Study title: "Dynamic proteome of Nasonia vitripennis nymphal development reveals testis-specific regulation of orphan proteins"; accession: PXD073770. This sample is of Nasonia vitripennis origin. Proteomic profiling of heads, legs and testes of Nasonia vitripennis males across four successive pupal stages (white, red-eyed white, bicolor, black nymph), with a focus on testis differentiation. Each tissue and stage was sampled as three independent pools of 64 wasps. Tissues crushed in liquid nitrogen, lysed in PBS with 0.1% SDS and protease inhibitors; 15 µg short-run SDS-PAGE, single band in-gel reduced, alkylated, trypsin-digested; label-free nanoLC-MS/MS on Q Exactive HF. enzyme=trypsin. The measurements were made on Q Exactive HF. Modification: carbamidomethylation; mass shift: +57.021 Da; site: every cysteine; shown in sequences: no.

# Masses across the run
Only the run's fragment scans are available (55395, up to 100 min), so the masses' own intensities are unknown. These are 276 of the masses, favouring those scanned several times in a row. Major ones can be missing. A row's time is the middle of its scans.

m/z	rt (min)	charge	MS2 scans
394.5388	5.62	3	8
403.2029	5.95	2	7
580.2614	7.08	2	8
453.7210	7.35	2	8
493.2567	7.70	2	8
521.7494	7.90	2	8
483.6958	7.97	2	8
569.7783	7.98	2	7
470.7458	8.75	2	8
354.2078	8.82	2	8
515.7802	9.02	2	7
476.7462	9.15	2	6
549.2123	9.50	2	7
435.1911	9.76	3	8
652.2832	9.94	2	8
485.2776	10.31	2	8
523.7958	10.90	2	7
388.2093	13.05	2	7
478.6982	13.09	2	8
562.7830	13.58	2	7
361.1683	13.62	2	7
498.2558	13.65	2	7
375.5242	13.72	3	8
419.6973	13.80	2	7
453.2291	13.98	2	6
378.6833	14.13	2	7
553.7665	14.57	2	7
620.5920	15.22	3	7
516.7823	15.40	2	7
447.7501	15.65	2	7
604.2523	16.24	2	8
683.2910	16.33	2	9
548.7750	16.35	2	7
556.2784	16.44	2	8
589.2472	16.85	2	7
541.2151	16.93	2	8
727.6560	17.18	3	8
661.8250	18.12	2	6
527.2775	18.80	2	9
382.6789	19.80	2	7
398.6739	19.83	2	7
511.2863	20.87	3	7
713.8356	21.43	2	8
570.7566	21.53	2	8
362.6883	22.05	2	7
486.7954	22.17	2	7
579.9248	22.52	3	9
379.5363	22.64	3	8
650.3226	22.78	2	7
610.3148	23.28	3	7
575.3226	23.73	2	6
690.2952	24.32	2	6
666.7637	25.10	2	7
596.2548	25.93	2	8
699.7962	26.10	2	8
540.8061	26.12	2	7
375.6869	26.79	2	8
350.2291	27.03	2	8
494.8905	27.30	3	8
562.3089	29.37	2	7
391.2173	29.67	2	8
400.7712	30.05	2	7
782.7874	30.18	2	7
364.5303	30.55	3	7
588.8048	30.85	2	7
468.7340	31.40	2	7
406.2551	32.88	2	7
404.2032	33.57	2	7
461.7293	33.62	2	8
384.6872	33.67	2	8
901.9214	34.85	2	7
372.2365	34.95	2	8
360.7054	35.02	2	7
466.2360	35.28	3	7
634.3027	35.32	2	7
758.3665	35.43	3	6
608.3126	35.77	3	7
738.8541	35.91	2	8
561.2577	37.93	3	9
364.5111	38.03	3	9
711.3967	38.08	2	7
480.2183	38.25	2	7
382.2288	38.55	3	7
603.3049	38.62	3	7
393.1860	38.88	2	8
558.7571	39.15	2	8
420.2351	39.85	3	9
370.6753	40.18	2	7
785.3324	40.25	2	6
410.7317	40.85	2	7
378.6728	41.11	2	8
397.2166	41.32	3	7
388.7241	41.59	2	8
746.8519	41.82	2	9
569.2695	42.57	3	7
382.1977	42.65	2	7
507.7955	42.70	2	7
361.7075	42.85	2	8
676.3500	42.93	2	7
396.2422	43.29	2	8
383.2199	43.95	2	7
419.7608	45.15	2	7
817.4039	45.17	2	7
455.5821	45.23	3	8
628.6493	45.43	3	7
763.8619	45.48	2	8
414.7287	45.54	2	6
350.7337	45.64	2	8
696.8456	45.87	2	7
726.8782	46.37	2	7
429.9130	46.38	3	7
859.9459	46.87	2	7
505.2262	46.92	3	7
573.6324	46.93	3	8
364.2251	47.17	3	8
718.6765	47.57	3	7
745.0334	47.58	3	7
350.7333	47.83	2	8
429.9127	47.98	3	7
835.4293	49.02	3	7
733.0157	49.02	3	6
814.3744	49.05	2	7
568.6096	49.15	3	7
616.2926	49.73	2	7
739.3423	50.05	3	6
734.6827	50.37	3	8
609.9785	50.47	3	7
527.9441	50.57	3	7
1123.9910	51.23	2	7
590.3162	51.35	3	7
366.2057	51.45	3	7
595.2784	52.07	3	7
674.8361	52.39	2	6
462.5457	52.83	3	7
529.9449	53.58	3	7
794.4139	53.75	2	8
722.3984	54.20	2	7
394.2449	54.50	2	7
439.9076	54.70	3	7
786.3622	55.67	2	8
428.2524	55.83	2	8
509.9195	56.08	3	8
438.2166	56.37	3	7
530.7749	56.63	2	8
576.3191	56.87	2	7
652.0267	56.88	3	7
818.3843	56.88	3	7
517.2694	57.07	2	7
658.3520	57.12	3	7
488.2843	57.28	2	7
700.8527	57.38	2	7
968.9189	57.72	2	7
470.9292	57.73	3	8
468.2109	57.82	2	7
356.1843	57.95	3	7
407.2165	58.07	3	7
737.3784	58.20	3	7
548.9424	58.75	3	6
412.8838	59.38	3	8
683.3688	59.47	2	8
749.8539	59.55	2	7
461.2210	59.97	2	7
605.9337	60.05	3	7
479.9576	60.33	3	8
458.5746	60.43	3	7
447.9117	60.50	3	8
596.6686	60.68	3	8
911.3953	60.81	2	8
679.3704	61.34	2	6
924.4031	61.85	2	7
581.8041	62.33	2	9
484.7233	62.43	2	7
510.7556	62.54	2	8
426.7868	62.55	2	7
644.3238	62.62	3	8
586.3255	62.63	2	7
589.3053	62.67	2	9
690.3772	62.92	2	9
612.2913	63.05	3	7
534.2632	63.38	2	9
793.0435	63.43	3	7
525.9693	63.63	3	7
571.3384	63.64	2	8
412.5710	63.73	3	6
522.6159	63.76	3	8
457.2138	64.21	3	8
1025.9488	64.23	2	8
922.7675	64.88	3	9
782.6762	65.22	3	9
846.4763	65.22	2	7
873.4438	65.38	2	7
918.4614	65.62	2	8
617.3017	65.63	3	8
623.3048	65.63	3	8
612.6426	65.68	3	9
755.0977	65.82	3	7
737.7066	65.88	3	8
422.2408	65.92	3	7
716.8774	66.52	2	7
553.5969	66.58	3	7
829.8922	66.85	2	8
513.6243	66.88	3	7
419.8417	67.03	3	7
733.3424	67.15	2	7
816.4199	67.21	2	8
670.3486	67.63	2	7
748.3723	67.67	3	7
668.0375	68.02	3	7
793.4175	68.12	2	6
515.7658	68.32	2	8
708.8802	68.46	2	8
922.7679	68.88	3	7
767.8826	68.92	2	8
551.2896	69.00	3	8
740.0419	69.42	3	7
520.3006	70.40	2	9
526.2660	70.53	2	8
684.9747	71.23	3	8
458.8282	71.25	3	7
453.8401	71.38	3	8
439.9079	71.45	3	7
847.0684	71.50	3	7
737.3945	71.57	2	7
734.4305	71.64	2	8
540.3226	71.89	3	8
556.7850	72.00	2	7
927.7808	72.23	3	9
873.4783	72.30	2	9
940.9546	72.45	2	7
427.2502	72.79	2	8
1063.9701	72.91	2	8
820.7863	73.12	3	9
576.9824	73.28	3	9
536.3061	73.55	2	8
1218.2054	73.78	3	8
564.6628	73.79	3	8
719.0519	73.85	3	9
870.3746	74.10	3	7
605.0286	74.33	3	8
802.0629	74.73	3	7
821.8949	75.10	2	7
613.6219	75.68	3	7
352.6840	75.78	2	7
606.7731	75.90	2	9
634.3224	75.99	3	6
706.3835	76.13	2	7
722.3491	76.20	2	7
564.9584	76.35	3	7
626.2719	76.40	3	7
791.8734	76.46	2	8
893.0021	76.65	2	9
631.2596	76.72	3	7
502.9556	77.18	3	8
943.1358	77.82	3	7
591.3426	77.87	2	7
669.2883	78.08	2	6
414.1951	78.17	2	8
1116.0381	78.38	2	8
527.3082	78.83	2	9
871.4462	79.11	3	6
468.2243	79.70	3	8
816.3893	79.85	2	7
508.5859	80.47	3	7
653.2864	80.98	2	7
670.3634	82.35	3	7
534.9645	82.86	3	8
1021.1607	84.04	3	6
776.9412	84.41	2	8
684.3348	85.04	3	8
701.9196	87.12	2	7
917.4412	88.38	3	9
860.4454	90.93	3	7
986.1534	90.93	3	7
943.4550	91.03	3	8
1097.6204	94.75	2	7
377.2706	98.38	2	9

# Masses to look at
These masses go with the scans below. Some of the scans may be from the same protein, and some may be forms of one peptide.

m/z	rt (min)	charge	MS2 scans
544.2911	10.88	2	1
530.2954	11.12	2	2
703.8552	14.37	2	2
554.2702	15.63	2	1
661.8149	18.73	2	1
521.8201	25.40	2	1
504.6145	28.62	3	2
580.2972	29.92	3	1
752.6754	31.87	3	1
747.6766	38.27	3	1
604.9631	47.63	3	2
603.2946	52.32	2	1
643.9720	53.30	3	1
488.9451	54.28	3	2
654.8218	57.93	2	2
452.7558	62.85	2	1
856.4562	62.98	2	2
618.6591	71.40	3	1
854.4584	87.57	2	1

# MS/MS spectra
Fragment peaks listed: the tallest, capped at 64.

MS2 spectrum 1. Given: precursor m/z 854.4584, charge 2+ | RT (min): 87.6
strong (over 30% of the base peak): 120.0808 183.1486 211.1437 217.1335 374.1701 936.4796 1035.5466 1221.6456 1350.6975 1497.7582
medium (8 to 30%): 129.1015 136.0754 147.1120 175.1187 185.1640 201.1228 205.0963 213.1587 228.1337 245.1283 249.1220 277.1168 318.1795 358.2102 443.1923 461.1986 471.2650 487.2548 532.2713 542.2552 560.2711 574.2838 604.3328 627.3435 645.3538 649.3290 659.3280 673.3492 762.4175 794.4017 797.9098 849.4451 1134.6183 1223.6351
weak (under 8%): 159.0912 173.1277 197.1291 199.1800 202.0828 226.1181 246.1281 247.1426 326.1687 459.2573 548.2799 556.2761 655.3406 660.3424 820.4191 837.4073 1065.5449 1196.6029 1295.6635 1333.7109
Shortlist:
1. LPFESVVSSLTMLER (90%)
Fragment assignments: 175.1187 = y1 | 548.2799 = y4 | 649.3290 = y5 | 762.4175 = y6 | 849.4451 = y7 | 936.4796 = y8 | 1035.5466 = y9 | 1134.6183 = y10 | 1221.6456 = y11 | 1350.6975 = y12 | 1497.7582 = y13 | 797.9098 = y14++ | 211.1437 = b2 | 358.2102 = b3 | 487.2548 = b4 | 574.2838 = b5 | 673.3492 = b6 | 556.2761 = b5-H2O | 655.3406 = b6-H2O | 183.1486 = a2 | 459.2573 = a4 | 173.1277 = int. SL-CO | 201.1228 = int. SL | 217.1335 = int. PF-CO | 245.1283 = int. PF | 249.1220 = int. FE-CO | 277.1168 = int. FE | 374.1701 = int. PFE | 461.1986 = int. PFES | 560.2711 = int. PFESV | 120.0808 = imm(F)

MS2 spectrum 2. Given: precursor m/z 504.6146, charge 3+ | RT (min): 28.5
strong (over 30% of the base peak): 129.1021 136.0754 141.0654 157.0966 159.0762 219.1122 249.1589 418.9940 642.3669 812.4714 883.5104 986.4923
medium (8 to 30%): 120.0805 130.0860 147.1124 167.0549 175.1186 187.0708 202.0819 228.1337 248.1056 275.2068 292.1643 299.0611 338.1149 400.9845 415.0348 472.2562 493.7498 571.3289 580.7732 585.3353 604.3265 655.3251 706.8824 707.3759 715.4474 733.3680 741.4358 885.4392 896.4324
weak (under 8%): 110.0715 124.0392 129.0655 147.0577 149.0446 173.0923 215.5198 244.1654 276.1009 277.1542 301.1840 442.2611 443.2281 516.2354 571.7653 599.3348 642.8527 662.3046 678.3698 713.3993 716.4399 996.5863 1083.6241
Shortlist:
1. VGASNSLAAVANRPGK (99%)
Fragment assignments: 147.1124 = y1 | 301.1840 = y3 | 571.3289 = y5 | 642.3669 = y6 | 741.4358 = y7 | 812.4714 = y8 | 883.5104 = y9 | 442.2611 = y9++ | 996.5863 = y10 | 1083.6241 = y11 | 599.3348 = y12++ | 642.8527 = y13++ | 678.3698 = y14++ | 706.8824 = y15++ | 157.0966 = b2 | 228.1337 = b3 | 516.2354 = b6 | 130.0860 = y1-NH3 | 129.1021 = a2

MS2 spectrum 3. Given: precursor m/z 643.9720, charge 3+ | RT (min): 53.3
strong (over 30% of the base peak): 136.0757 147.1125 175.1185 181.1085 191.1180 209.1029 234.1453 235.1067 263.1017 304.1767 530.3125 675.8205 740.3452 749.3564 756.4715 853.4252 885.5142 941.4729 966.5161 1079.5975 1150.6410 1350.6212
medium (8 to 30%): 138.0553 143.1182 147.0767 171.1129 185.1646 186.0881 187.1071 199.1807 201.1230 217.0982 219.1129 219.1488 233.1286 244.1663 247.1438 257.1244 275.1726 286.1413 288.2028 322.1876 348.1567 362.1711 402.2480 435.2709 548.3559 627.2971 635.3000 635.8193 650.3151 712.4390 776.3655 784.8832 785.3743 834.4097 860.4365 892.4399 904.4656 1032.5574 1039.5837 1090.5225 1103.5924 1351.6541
Shortlist:
1. FDVAFPYGEKHEEFSK (99%)
Fragment assignments: 147.1125 = y1 | 234.1453 = y2 | 776.3655 = y6 | 904.4656 = y7 | 1090.5225 = y9 | 627.2971 = y10++ | 1350.6212 = y11 | 675.8205 = y11++ | 749.3564 = y12++ | 784.8832 = y13++ | 834.4097 = y14++ | 263.1017 = b2 | 362.1711 = b3 | 740.3452 = y12-H2O++ | 235.1067 = a2 | 286.1413 = int. DVA | 136.0757 = imm(Y)
Likely co-fragmented peptide: ANAM[+15.9949]EIIQNIR (2+), giving 175.1185 = y1 | 186.0881 = b2 | 257.1244 = b3 | 288.2028 = y2 | 402.2480 = y3 | 756.4715 = y6 | 885.5142 = y7 | 1032.5574 = y8 | 1103.5924 = y9

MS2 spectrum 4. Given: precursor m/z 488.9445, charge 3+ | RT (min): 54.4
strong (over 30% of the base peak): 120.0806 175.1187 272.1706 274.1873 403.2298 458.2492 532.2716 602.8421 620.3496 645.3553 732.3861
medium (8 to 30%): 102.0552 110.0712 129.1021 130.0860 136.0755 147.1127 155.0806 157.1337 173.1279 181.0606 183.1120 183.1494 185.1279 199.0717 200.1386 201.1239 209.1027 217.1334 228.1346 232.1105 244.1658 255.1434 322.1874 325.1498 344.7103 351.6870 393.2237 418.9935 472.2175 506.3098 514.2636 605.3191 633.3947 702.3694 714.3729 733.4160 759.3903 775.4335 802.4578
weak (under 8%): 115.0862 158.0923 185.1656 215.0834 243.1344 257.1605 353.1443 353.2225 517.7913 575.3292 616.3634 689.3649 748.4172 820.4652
Shortlist:
1. LAHALNLSLEEVR (99%)
Fragment assignments: 175.1187 = y1 | 274.1873 = y2 | 403.2298 = y3 | 532.2716 = y4 | 645.3553 = y5 | 732.3861 = y6 | 185.1279 = b2 | 322.1874 = b3 | 393.2237 = b4 | 506.3098 = b5 | 620.3496 = b6 | 820.4652 = b8 | 158.0923 = y1-NH3 | 257.1605 = y2-NH3 | 514.2636 = y4-H2O | 714.3729 = y6-H2O | 802.4578 = b8-H2O | 157.1337 = a2 | 173.1279 = int. LS-CO | 183.1120 = int. LS-H2O | 200.1386 = int. LN-CO | 201.1239 = int. LS | 209.1027 = int. AH | 228.1346 = int. LN | 243.1344 = int. LE | 102.0552 = imm(E) | 110.0712 = imm(H)
Likely co-fragmented peptide: ESGPFWPR (2+), giving 272.1706 = y2 | 458.2492 = y3 | 605.3191 = y4 | 702.3694 = y5 | 759.3903 = y6

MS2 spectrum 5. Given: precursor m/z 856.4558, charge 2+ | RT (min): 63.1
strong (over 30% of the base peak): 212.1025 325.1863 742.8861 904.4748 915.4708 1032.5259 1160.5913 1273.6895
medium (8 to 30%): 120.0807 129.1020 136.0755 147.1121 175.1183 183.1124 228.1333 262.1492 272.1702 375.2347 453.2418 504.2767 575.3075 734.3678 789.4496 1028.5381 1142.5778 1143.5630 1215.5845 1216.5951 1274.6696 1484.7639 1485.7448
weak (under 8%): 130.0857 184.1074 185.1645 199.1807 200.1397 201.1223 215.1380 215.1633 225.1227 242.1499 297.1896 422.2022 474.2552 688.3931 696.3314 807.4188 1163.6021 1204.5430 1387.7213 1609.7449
Shortlist:
1. LNPNIQQDTLAEISR (99%)
Fragment assignments: 175.1183 = y1 | 262.1492 = y2 | 375.2347 = y3 | 504.2767 = y4 | 575.3075 = y5 | 688.3931 = y6 | 789.4496 = y7 | 904.4748 = y8 | 1032.5259 = y9 | 1160.5913 = y10 | 1273.6895 = y11 | 1387.7213 = y12 | 1484.7639 = y13 | 742.8861 = y13++ | 228.1333 = b2 | 325.1863 = b3 | 1142.5778 = y10-H2O | 1143.5630 = y10-NH3 | 734.3678 = y13-NH3++ | 422.2022 = b4-NH3 | 200.1397 = a2 | 297.1896 = a3 | 183.1124 = int. IS-H2O | 184.1074 = int. NP-CO | 201.1223 = int. IS | 212.1025 = int. NP | 215.1380 = int. TL | 242.1499 = int. IQ | 453.2418 = int. PNIQ | 696.3314 = int. PNIQQD

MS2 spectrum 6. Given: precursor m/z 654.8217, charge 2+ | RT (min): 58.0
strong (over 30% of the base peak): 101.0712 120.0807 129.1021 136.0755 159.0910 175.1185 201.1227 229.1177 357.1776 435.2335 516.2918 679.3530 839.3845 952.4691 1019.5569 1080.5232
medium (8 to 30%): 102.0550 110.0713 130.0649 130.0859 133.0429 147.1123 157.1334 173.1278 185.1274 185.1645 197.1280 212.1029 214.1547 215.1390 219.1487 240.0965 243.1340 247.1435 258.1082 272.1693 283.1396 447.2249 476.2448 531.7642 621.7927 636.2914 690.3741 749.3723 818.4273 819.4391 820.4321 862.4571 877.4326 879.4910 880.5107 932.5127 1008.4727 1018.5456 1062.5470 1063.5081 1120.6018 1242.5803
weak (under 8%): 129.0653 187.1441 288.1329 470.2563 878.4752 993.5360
Shortlist:
1. VEQICPFPYR (99%)
Fragment assignments: 175.1185 = y1 | 435.2335 = y3 | 679.3530 = y5 | 839.3845 = y6 | 952.4691 = y7 | 1080.5232 = y8 | 229.1177 = b2 | 357.1776 = b3 | 470.2563 = b4 | 1063.5081 = y8-NH3 | 201.1227 = a2 | 240.0965 = int. EQ-H2O | 258.1082 = int. EQ | 101.0712 = imm(Q) | 102.0550 = imm(E) | 120.0807 = imm(F) | 133.0429 = imm(C(cam)) | 136.0755 = imm(Y)

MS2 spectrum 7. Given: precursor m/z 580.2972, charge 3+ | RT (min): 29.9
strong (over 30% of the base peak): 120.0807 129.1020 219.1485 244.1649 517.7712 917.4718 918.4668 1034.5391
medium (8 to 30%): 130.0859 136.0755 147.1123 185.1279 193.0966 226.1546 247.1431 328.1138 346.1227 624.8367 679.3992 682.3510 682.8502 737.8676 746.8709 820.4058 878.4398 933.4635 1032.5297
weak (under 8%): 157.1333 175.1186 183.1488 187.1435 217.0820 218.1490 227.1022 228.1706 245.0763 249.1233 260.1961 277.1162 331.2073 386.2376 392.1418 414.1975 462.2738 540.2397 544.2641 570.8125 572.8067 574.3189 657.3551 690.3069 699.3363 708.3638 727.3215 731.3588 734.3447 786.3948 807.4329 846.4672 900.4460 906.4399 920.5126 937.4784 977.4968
Shortlist:
1. VFEDTLPEEHRPAAK (99%)
Fragment assignments: 147.1123 = y1 | 218.1490 = y2 | 386.2376 = y4 | 679.3992 = y6 | 937.4784 = y8 | 1034.5391 = y9 | 517.7712 = y9++ | 574.3189 = y10++ | 624.8367 = y11++ | 682.3510 = y12++ | 746.8709 = y13++ | 820.4058 = y14++ | 247.1431 = b2 | 129.1020 = y1-H2O | 130.0859 = y1-NH3 | 737.8676 = y13-H2O++ | 219.1485 = a2 | 217.0820 = int. DT | 227.1022 = int. PE | 245.0763 = int. ED | 249.1233 = int. FE-CO | 277.1162 = int. FE | 328.1138 = int. EDT-H2O | 346.1227 = int. EDT | 392.1418 = int. FED | 120.0807 = imm(F) | 682.8502 = y12++ M+1

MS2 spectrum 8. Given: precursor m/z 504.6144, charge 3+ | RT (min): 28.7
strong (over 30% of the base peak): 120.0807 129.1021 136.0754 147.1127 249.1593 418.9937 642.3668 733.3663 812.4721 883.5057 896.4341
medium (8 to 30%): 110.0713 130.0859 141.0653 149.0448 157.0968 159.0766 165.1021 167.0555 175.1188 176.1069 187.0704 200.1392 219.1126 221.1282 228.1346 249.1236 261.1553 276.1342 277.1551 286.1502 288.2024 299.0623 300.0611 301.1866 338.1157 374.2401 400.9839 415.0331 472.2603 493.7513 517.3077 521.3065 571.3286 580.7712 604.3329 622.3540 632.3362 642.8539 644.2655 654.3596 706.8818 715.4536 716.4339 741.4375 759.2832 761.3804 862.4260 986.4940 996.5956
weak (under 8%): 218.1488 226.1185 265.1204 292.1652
Same precursor as scan 2 and at about the same time. Recurring here: that scan's y5, y6, y7, y8, y9, y10, y13++ and y15++.
Shortlist:
1. VGASNSLAAVANRPGK (99%)
Fragment assignments: 147.1127 = y1 | 301.1866 = y3 | 571.3286 = y5 | 642.3668 = y6 | 741.4375 = y7 | 812.4721 = y8 | 883.5057 = y9 | 996.5956 = y10 | 642.8539 = y13++ | 706.8818 = y15++ | 157.0968 = b2 | 228.1346 = b3 | 130.0859 = y1-NH3 | 129.1021 = a2 | 200.1392 = a3
Likely co-fragmented peptide: FTEDIQTR (2+), giving 175.1188 = y1 | 249.1236 = b2 | 517.3077 = y4 | 632.3362 = y5 | 761.3804 = y6 | 862.4260 = y7

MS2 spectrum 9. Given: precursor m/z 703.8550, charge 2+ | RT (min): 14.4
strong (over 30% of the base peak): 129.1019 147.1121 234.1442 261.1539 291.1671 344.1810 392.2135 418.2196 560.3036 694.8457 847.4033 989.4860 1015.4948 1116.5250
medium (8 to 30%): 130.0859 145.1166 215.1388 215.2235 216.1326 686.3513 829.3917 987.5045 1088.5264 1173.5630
Shortlist:
1. FGGRPSSASPATGSK (90%)
Fragment assignments: 147.1121 = y1 | 234.1442 = y2 | 291.1671 = y3 | 392.2135 = y4 | 560.3036 = y6 | 989.4860 = y11 | 418.2196 = b4 | 847.4033 = b9 | 1015.4948 = b11 | 1173.5630 = b13 | 129.1019 = y1-H2O | 130.0859 = y1-NH3 | 216.1326 = y2-H2O | 829.3917 = b9-H2O | 987.5045 = a11 | 694.8457 = parent-H2O++

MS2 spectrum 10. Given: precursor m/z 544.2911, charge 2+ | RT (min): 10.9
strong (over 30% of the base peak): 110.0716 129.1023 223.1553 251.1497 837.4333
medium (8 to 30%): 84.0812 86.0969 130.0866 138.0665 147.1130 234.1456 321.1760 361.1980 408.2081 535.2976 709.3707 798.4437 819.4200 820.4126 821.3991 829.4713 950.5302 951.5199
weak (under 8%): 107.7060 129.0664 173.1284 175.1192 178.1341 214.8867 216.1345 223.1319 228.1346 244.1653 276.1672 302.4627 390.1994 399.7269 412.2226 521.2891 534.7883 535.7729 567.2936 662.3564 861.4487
Shortlist:
1. HIQSTISSSK (99%)
Fragment assignments: 147.1130 = y1 | 234.1456 = y2 | 321.1760 = y3 | 408.2081 = y4 | 521.2891 = y5 | 709.3707 = y7 | 837.4333 = y8 | 950.5302 = y9 | 251.1497 = b2 | 567.2936 = b5 | 129.1023 = y1-H2O | 130.0866 = y1-NH3 | 216.1345 = y2-H2O | 390.1994 = y4-H2O | 819.4200 = y8-H2O | 820.4126 = y8-NH3 | 361.1980 = b3-H2O | 662.3564 = b6-H2O | 223.1553 = a2 | 535.7729 = parent-NH3++ | 84.0812 = imm(K-NH3) | 86.0969 = imm(L/I) | 110.0716 = imm(H)

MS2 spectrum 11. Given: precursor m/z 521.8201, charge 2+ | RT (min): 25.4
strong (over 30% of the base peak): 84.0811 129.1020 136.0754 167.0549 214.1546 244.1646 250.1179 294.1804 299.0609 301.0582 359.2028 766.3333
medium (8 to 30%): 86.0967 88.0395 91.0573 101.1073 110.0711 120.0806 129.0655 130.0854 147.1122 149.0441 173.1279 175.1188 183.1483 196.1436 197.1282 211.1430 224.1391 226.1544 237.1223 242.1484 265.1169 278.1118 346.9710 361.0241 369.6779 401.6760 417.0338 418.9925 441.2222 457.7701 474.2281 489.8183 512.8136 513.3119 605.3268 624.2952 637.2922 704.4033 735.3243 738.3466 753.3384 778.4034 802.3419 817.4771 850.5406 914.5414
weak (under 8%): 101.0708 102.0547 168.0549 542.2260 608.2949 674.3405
Shortlist:
1. KPLVIM[+15.9949]TPK (99%)
Fragment assignments: 147.1122 = y1 | 244.1646 = y2 | 605.3268 = y5 | 704.4033 = y6 | 817.4771 = y7 | 914.5414 = y8 | 457.7701 = y8++ | 226.1544 = b2 | 129.1020 = y1-H2O | 130.0854 = y1-NH3 | 850.5406 = y8-CH4SO | 211.1430 = b4-NH3++ | 101.1073 = a1 | 489.8183 = parent-CH4SO++ | 512.8136 = parent-H2O++ | 513.3119 = parent-NH3++ | 84.0811 = imm(K-NH3) | 86.0967 = imm(L/I)

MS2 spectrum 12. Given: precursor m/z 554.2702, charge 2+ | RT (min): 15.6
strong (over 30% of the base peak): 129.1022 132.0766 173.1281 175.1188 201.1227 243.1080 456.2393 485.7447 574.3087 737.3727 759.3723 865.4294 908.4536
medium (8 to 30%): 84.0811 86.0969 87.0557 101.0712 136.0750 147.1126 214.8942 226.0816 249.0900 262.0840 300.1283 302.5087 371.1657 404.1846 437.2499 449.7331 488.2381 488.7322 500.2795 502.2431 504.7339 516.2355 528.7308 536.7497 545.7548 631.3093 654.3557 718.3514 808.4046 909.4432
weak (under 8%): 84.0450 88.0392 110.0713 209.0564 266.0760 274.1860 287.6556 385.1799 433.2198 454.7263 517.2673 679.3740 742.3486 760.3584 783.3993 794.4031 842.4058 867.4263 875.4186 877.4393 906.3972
Shortlist:
1. NQGAYHYVR (99%)
Fragment assignments: 175.1188 = y1 | 274.1860 = y2 | 437.2499 = y3 | 574.3087 = y4 | 287.6556 = y4++ | 737.3727 = y5 | 808.4046 = y6 | 865.4294 = y7 | 433.2198 = y7++ | 243.1080 = b2 | 300.1283 = b3 | 371.1657 = b4 | 488.7322 = y8-NH3++ | 226.0816 = b2-NH3 | 87.0557 = a1 | 545.7548 = parent-NH3++ | 84.0450 = imm(Q-NH3) | 101.0712 = imm(Q) | 110.0713 = imm(H) | 136.0750 = imm(Y)

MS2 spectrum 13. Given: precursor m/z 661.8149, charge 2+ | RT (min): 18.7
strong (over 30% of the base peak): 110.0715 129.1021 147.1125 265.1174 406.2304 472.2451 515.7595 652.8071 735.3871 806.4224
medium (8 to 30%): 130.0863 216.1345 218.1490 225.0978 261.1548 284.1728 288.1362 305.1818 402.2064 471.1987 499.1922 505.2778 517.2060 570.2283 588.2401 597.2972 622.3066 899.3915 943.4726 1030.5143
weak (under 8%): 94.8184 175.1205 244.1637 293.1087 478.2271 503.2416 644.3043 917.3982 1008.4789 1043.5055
Shortlist:
1. EYSHALTDTSAK (99%)
Fragment assignments: 147.1125 = y1 | 218.1490 = y2 | 305.1818 = y3 | 406.2304 = y4 | 622.3066 = y6 | 735.3871 = y7 | 806.4224 = y8 | 943.4726 = y9 | 472.2451 = y9++ | 1030.5143 = y10 | 515.7595 = y10++ | 597.2972 = y11++ | 293.1087 = b2 | 517.2060 = b4 | 588.2401 = b5 | 917.3982 = b8 | 129.1021 = y1-H2O | 130.0863 = y1-NH3 | 503.2416 = y5-H2O | 499.1922 = b4-H2O | 570.2283 = b5-H2O | 899.3915 = b8-H2O | 265.1174 = a2 | 652.8071 = parent-H2O++ | 225.0978 = int. SH | 110.0715 = imm(H)

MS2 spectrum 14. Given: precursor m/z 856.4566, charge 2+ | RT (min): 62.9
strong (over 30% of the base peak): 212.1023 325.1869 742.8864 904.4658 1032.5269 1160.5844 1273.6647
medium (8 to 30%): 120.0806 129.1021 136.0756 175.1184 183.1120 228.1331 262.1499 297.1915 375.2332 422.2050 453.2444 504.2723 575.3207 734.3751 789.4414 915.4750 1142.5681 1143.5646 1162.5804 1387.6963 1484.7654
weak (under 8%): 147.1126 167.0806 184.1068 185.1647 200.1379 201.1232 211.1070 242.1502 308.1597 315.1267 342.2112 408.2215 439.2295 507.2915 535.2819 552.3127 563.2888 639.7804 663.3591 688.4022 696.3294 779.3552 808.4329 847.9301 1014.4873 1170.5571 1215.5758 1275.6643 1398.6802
The same precursor as scan 5 and at about the same time. The peaks in common include scan 5's y7, y8, y9, y10, y11, y12, y13 and y13++.
Shortlist:
1. LNPNIQQDTLAEISR (99%)
Fragment assignments: 175.1184 = y1 | 262.1499 = y2 | 375.2332 = y3 | 504.2723 = y4 | 575.3207 = y5 | 688.4022 = y6 | 789.4414 = y7 | 904.4658 = y8 | 1032.5269 = y9 | 1160.5844 = y10 | 1273.6647 = y11 | 1387.6963 = y12 | 1484.7654 = y13 | 742.8864 = y13++ | 228.1331 = b2 | 325.1869 = b3 | 439.2295 = b4 | 552.3127 = b5 | 808.4329 = b7 | 1142.5681 = y10-H2O | 1143.5646 = y10-NH3 | 734.3751 = y13-NH3++ | 211.1070 = b2-NH3 | 308.1597 = b3-NH3 | 422.2050 = b4-NH3 | 535.2819 = b5-NH3 | 200.1379 = a2 | 297.1915 = a3 | 847.9301 = parent-NH3++ | 183.1120 = int. IS-H2O | 184.1068 = int. NP-CO | 201.1232 = int. IS | 212.1023 = int. NP | 242.1502 = int. IQ | 453.2444 = int. PNIQ | 696.3294 = int. PNIQQD

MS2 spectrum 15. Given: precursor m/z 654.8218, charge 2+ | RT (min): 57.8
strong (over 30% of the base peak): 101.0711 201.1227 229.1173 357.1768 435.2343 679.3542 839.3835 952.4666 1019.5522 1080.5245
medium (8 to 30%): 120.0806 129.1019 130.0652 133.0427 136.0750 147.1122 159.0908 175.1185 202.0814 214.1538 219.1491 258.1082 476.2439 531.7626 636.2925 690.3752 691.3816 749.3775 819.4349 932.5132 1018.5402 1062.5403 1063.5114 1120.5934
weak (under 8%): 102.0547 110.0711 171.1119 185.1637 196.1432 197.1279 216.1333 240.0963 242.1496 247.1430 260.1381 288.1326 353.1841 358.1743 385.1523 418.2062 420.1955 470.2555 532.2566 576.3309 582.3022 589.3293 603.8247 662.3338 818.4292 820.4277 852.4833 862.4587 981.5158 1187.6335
The same precursor as scan 6 and at about the same time. The peaks in common include that scan's b3, b4, y1, y3, y5, y6, y7 and y8.
Shortlist:
1. VEQICPFPYR (99%)
Fragment assignments: 175.1185 = y1 | 435.2343 = y3 | 582.3022 = y4 | 679.3542 = y5 | 839.3835 = y6 | 420.1955 = y6++ | 952.4666 = y7 | 1080.5245 = y8 | 229.1173 = b2 | 357.1768 = b3 | 470.2555 = b4 | 418.2062 = y3-NH3 | 662.3338 = y5-NH3 | 532.2566 = y8-NH3++ | 201.1227 = a2 | 214.1538 = int. QI-CO | 240.0963 = int. EQ-H2O | 242.1496 = int. QI | 258.1082 = int. EQ | 101.0711 = imm(Q) | 102.0547 = imm(E) | 120.0806 = imm(F) | 133.0427 = imm(C(cam)) | 136.0750 = imm(Y)

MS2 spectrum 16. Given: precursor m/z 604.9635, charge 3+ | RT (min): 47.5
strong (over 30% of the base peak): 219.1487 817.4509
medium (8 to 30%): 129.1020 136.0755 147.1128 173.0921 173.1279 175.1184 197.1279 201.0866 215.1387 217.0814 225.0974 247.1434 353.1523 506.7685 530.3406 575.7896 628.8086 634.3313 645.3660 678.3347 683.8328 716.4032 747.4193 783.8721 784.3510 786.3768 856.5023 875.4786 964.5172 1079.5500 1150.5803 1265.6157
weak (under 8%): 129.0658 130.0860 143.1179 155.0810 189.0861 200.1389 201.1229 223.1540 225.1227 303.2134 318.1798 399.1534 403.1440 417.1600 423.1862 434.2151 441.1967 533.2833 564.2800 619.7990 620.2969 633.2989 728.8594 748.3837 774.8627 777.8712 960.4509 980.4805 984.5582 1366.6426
Shortlist:
1. FVAETDADFTADNIKR (99%)
Fragment assignments: 175.1184 = y1 | 303.2134 = y2 | 530.3406 = y4 | 645.3660 = y5 | 716.4032 = y6 | 817.4509 = y7 | 964.5172 = y8 | 1079.5500 = y9 | 1150.5803 = y10 | 575.7896 = y10++ | 1265.6157 = y11 | 1366.6426 = y12 | 683.8328 = y12++ | 783.8721 = y14++ | 247.1434 = b2 | 318.1798 = b3 | 200.1389 = y3-NH3++ | 774.8627 = y14-H2O++ | 219.1487 = a2 | 155.0810 = int. TA-H2O | 173.0921 = int. TA | 189.0861 = int. TD-CO | 201.0866 = int. AE | 217.0814 = int. TD | 403.1440 = int. TDAD | 417.1600 = int. AETD
Likely co-fragmented peptide: EIDTVEDHQITVCVR (3+), giving 434.2151 = y3 | 533.2833 = y4 | 634.3313 = y5 | 747.4193 = y6 | 875.4786 = y7

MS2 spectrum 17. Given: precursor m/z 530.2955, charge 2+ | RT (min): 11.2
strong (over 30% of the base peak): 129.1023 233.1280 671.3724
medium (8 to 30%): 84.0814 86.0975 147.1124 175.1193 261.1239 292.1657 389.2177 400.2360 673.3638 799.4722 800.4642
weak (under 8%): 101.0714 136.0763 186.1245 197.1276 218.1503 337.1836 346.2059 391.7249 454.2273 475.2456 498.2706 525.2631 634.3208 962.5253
Shortlist:
1. PYKPVEQAK (99%)
Fragment assignments: 147.1124 = y1 | 218.1503 = y2 | 346.2059 = y3 | 475.2456 = y4 | 671.3724 = y6 | 799.4722 = y7 | 400.2360 = y7++ | 962.5253 = y8 | 261.1239 = b2 | 389.2177 = b3 | 129.1023 = y1-H2O | 391.7249 = y7-NH3++ | 233.1280 = a2 | 197.1276 = int. PV | 292.1657 = int. YK | 454.2273 = int. PVEQ | 525.2631 = int. PVEQA | 84.0814 = imm(K-NH3) | 101.0714 = imm(Q) | 136.0763 = imm(Y)

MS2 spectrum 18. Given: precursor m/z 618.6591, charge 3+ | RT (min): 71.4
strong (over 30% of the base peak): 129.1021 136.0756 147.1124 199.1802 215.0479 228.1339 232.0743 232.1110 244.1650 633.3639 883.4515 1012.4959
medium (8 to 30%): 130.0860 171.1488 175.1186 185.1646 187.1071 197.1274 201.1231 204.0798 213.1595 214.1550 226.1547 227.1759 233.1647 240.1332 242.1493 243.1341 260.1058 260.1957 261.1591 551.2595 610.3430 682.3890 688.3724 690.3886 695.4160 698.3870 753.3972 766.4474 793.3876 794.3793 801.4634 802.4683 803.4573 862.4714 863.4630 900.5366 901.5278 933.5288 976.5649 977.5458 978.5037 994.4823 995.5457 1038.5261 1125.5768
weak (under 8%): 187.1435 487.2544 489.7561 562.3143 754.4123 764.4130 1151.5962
Shortlist:
1. ACVQLNSFSFDKVIPK picked at isotope +1 (65%)
2. ACVQLN[+0.9840]SFSFDKVIPK (10%)
Fragment assignments, taking the likeliest candidate: 147.1124 = y1 | 244.1650 = y2 | 933.5288 = y8 | 232.0743 = b2 | 129.1021 = y1-H2O | 130.0860 = y1-NH3 | 226.1547 = y2-H2O | 753.3972 = y13-NH3++ | 204.0798 = a2

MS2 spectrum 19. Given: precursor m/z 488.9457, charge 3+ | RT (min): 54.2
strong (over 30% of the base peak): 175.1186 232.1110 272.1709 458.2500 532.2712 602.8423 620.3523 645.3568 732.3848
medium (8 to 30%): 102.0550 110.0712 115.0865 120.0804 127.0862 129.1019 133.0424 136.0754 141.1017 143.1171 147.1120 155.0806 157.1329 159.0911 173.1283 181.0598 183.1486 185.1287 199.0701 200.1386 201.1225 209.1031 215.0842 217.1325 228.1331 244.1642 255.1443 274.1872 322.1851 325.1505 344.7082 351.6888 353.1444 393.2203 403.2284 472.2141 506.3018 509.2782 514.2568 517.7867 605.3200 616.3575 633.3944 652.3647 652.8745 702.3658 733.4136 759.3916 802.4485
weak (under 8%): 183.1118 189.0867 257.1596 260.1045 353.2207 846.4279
The same precursor as scan 4 and at about the same time. Recurring here: scan 4's b5, b6, y1, y2, y3, y4, y5 and y6.
Shortlist:
1. LAHALNLSLEEVR (99%)
Fragment assignments: 175.1186 = y1 | 274.1872 = y2 | 403.2284 = y3 | 532.2712 = y4 | 645.3568 = y5 | 732.3848 = y6 | 185.1287 = b2 | 322.1851 = b3 | 393.2203 = b4 | 506.3018 = b5 | 620.3523 = b6 | 257.1596 = y2-NH3 | 514.2568 = y4-H2O | 802.4485 = b8-H2O | 157.1329 = a2 | 102.0550 = imm(E) | 110.0712 = imm(H)
Likely co-fragmented peptide: ESGPFWPR (2+), giving 272.1709 = y2 | 458.2500 = y3 | 605.3200 = y4 | 702.3658 = y5 | 759.3916 = y6 | 846.4279 = y7

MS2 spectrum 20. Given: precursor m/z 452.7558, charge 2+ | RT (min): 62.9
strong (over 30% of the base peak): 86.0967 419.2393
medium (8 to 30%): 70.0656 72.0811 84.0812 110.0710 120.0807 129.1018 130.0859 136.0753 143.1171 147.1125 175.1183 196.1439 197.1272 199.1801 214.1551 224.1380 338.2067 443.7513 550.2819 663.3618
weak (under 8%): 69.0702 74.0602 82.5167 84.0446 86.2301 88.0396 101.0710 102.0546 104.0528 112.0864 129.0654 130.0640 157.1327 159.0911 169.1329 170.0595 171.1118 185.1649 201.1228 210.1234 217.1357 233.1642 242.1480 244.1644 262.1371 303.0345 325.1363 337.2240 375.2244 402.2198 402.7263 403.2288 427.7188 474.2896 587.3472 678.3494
Shortlist:
1. QILMPFR (95%)
Fragment assignments: 175.1183 = y1 | 419.2393 = y3 | 550.2819 = y4 | 663.3618 = y5 | 242.1480 = b2 | 224.1380 = b2-H2O | 337.2240 = b3-H2O | 338.2067 = b3-NH3 | 101.0710 = a1 | 214.1551 = a2 | 443.7513 = parent-H2O++ | 70.0656 = imm(P) | 84.0446 = imm(Q-NH3) | 86.0967 = imm(L/I) | 104.0528 = imm(M) | 112.0864 = imm(R-NH3) | 120.0807 = imm(F)

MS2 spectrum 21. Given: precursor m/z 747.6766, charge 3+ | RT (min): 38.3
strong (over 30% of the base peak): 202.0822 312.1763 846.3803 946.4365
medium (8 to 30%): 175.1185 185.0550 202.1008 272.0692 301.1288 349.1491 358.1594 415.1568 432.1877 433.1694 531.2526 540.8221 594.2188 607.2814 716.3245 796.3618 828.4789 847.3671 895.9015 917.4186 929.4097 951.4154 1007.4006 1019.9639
Shortlist:
1. SNFTVTSETTDKEEMIDHR picked at isotope +1 (90%)
Fragment assignments: 175.1185 = y1 | 312.1763 = y2 | 929.4097 = y7 | 846.3803 = y14++ | 895.9015 = y15++ | 946.4365 = y16++ | 1019.9639 = y17++ | 202.0822 = b2 | 349.1491 = b3 | 185.0550 = b2-NH3 | 432.1877 = b4-H2O | 433.1694 = b4-NH3 | 531.2526 = b5-H2O

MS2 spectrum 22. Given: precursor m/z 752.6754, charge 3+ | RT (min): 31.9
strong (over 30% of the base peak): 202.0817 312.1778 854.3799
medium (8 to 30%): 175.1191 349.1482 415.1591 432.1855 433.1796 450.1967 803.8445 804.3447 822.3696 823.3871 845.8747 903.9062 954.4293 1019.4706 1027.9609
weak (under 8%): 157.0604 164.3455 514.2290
Shortlist:
1. SNFTVTSETTDKEEM[+15.9949]IDHR (90%)
Fragment assignments: 175.1191 = y1 | 312.1778 = y2 | 803.8445 = y13++ | 854.3799 = y14++ | 903.9062 = y15++ | 954.4293 = y16++ | 1027.9609 = y17++ | 202.0817 = b2 | 349.1482 = b3 | 450.1967 = b4 | 822.3696 = y14-CH4SO++ | 845.8747 = y14-NH3++ | 1019.4706 = y17-NH3++ | 432.1855 = b4-H2O | 433.1796 = b4-NH3

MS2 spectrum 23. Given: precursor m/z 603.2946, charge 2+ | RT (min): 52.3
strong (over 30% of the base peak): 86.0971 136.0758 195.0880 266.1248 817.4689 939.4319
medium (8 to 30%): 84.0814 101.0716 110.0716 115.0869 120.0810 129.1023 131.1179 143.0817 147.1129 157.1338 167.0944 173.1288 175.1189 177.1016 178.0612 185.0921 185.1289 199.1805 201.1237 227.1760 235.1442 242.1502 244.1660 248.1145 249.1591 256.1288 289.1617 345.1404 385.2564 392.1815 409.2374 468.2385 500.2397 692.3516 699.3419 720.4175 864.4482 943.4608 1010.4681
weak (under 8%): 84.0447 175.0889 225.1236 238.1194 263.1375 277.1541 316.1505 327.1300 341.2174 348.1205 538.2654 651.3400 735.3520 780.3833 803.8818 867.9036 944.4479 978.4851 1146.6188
Shortlist:
1. VYYELYAER (80%)
Fragment assignments: 175.1189 = y1 | 538.2654 = y4 | 651.3400 = y5 | 780.3833 = y6 | 943.4608 = y7 | 263.1375 = b2 | 235.1442 = a2 | 84.0447 = imm(E-H2O) | 86.0971 = imm(L/I) | 136.0758 = imm(Y)
Likely co-fragmented peptide: AASDIAMTDLPPTHPIR (3+), giving 143.0817 = b2 | 345.1404 = b4 | 385.2564 = y3 | 720.4175 = y6 | 817.4689 = y7 | 1146.6188 = y10

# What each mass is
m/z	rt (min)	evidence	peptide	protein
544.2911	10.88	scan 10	HIQSTISSSK	Uncharacterized protein (A0A7M7QP20)
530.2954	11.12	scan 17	PYKPVEQAK	LIM zinc-binding domain-containing protein (A0A7M6W5M8)
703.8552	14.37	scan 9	FGGRPSSASPATGSK	2-oxoglutarate dehydrogenase, mitochondrial (A0A7M7QGC6)
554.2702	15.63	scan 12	NQGAYHYVR	2-oxoglutarate dehydrogenase, mitochondrial (A0A7M7QGC6)
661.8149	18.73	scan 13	EYSHALTDTSAK	Uncharacterized protein (A0A7M7QP20)
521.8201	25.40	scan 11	KPLVIM[+15.9949]TPK	2-oxoglutarate dehydrogenase, mitochondrial (A0A7M7QGC6)
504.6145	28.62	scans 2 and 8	VGASNSLAAVANRPGK	Uncharacterized protein (A0A7M7QP20)
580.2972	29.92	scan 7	VFEDTLPEEHRPAAK	Endoplasmic reticulum resident protein 29 (A0A7M7IQS2)
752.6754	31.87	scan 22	SNFTVTSETTDKEEM[+15.9949]IDHR	Uncharacterized protein (A0A7M7QP20)
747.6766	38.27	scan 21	SNFTVTSETTDKEEMIDHR picked at isotope +1	Uncharacterized protein (A0A7M7QP20)
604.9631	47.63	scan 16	FVAETDADFTADNIKR	Endoplasmic reticulum resident protein 29 (A0A7M7IQS2)
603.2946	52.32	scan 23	VYYELYAER (uncertain)	2-oxoglutarate dehydrogenase, mitochondrial (A0A7M7QGC6), if the peptide is right
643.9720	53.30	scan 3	FDVAFPYGEKHEEFSK	Endoplasmic reticulum resident protein 29 (A0A7M7IQS2)
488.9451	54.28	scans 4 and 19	LAHALNLSLEEVR	2-oxoglutarate dehydrogenase, mitochondrial (A0A7M7QGC6)
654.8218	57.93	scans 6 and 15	VEQICPFPYR	2-oxoglutarate dehydrogenase, mitochondrial (A0A7M7QGC6)
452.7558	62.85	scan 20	QILMPFR	2-oxoglutarate dehydrogenase, mitochondrial (A0A7M7QGC6)
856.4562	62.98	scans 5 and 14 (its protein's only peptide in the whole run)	LNPNIQQDTLAEISR	Centrosomal protein of 78 kDa (A0A7M7H8A6) (rests on one peptide)
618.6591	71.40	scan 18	ACVQLNSFSFDKVIPK picked at isotope +1 (uncertain)	Endoplasmic reticulum resident protein 29 (A0A7M7IQS2), if the peptide is right
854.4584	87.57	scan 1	LPFESVVSSLTMLER	Uncharacterized protein (A0A7M7QP20)

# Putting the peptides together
- Scans 1, 2, 8, 10, 13, 21 and 22: 5 peptides of Uncharacterized protein (A0A7M7QP20). These scans cover residues 135-144, 179-193, 201-228 and 620-638 of its 874 residues.
- Scans 3, 7 and 16: 3 peptides of Endoplasmic reticulum resident protein 29 (A0A7M7IQS2). These scans cover residues 53-68, 124-139 and 182-196 of its 252 residues. Scan 18 may belong here too.
- Scans 4, 6, 9, 11, 12, 15, 19 and 20: 6 peptides of 2-oxoglutarate dehydrogenase, mitochondrial (A0A7M7QGC6). These scans cover residues 841-856, 923-932, 955-963 and 966-993 of its 1012 residues. Scan 23 may belong here too.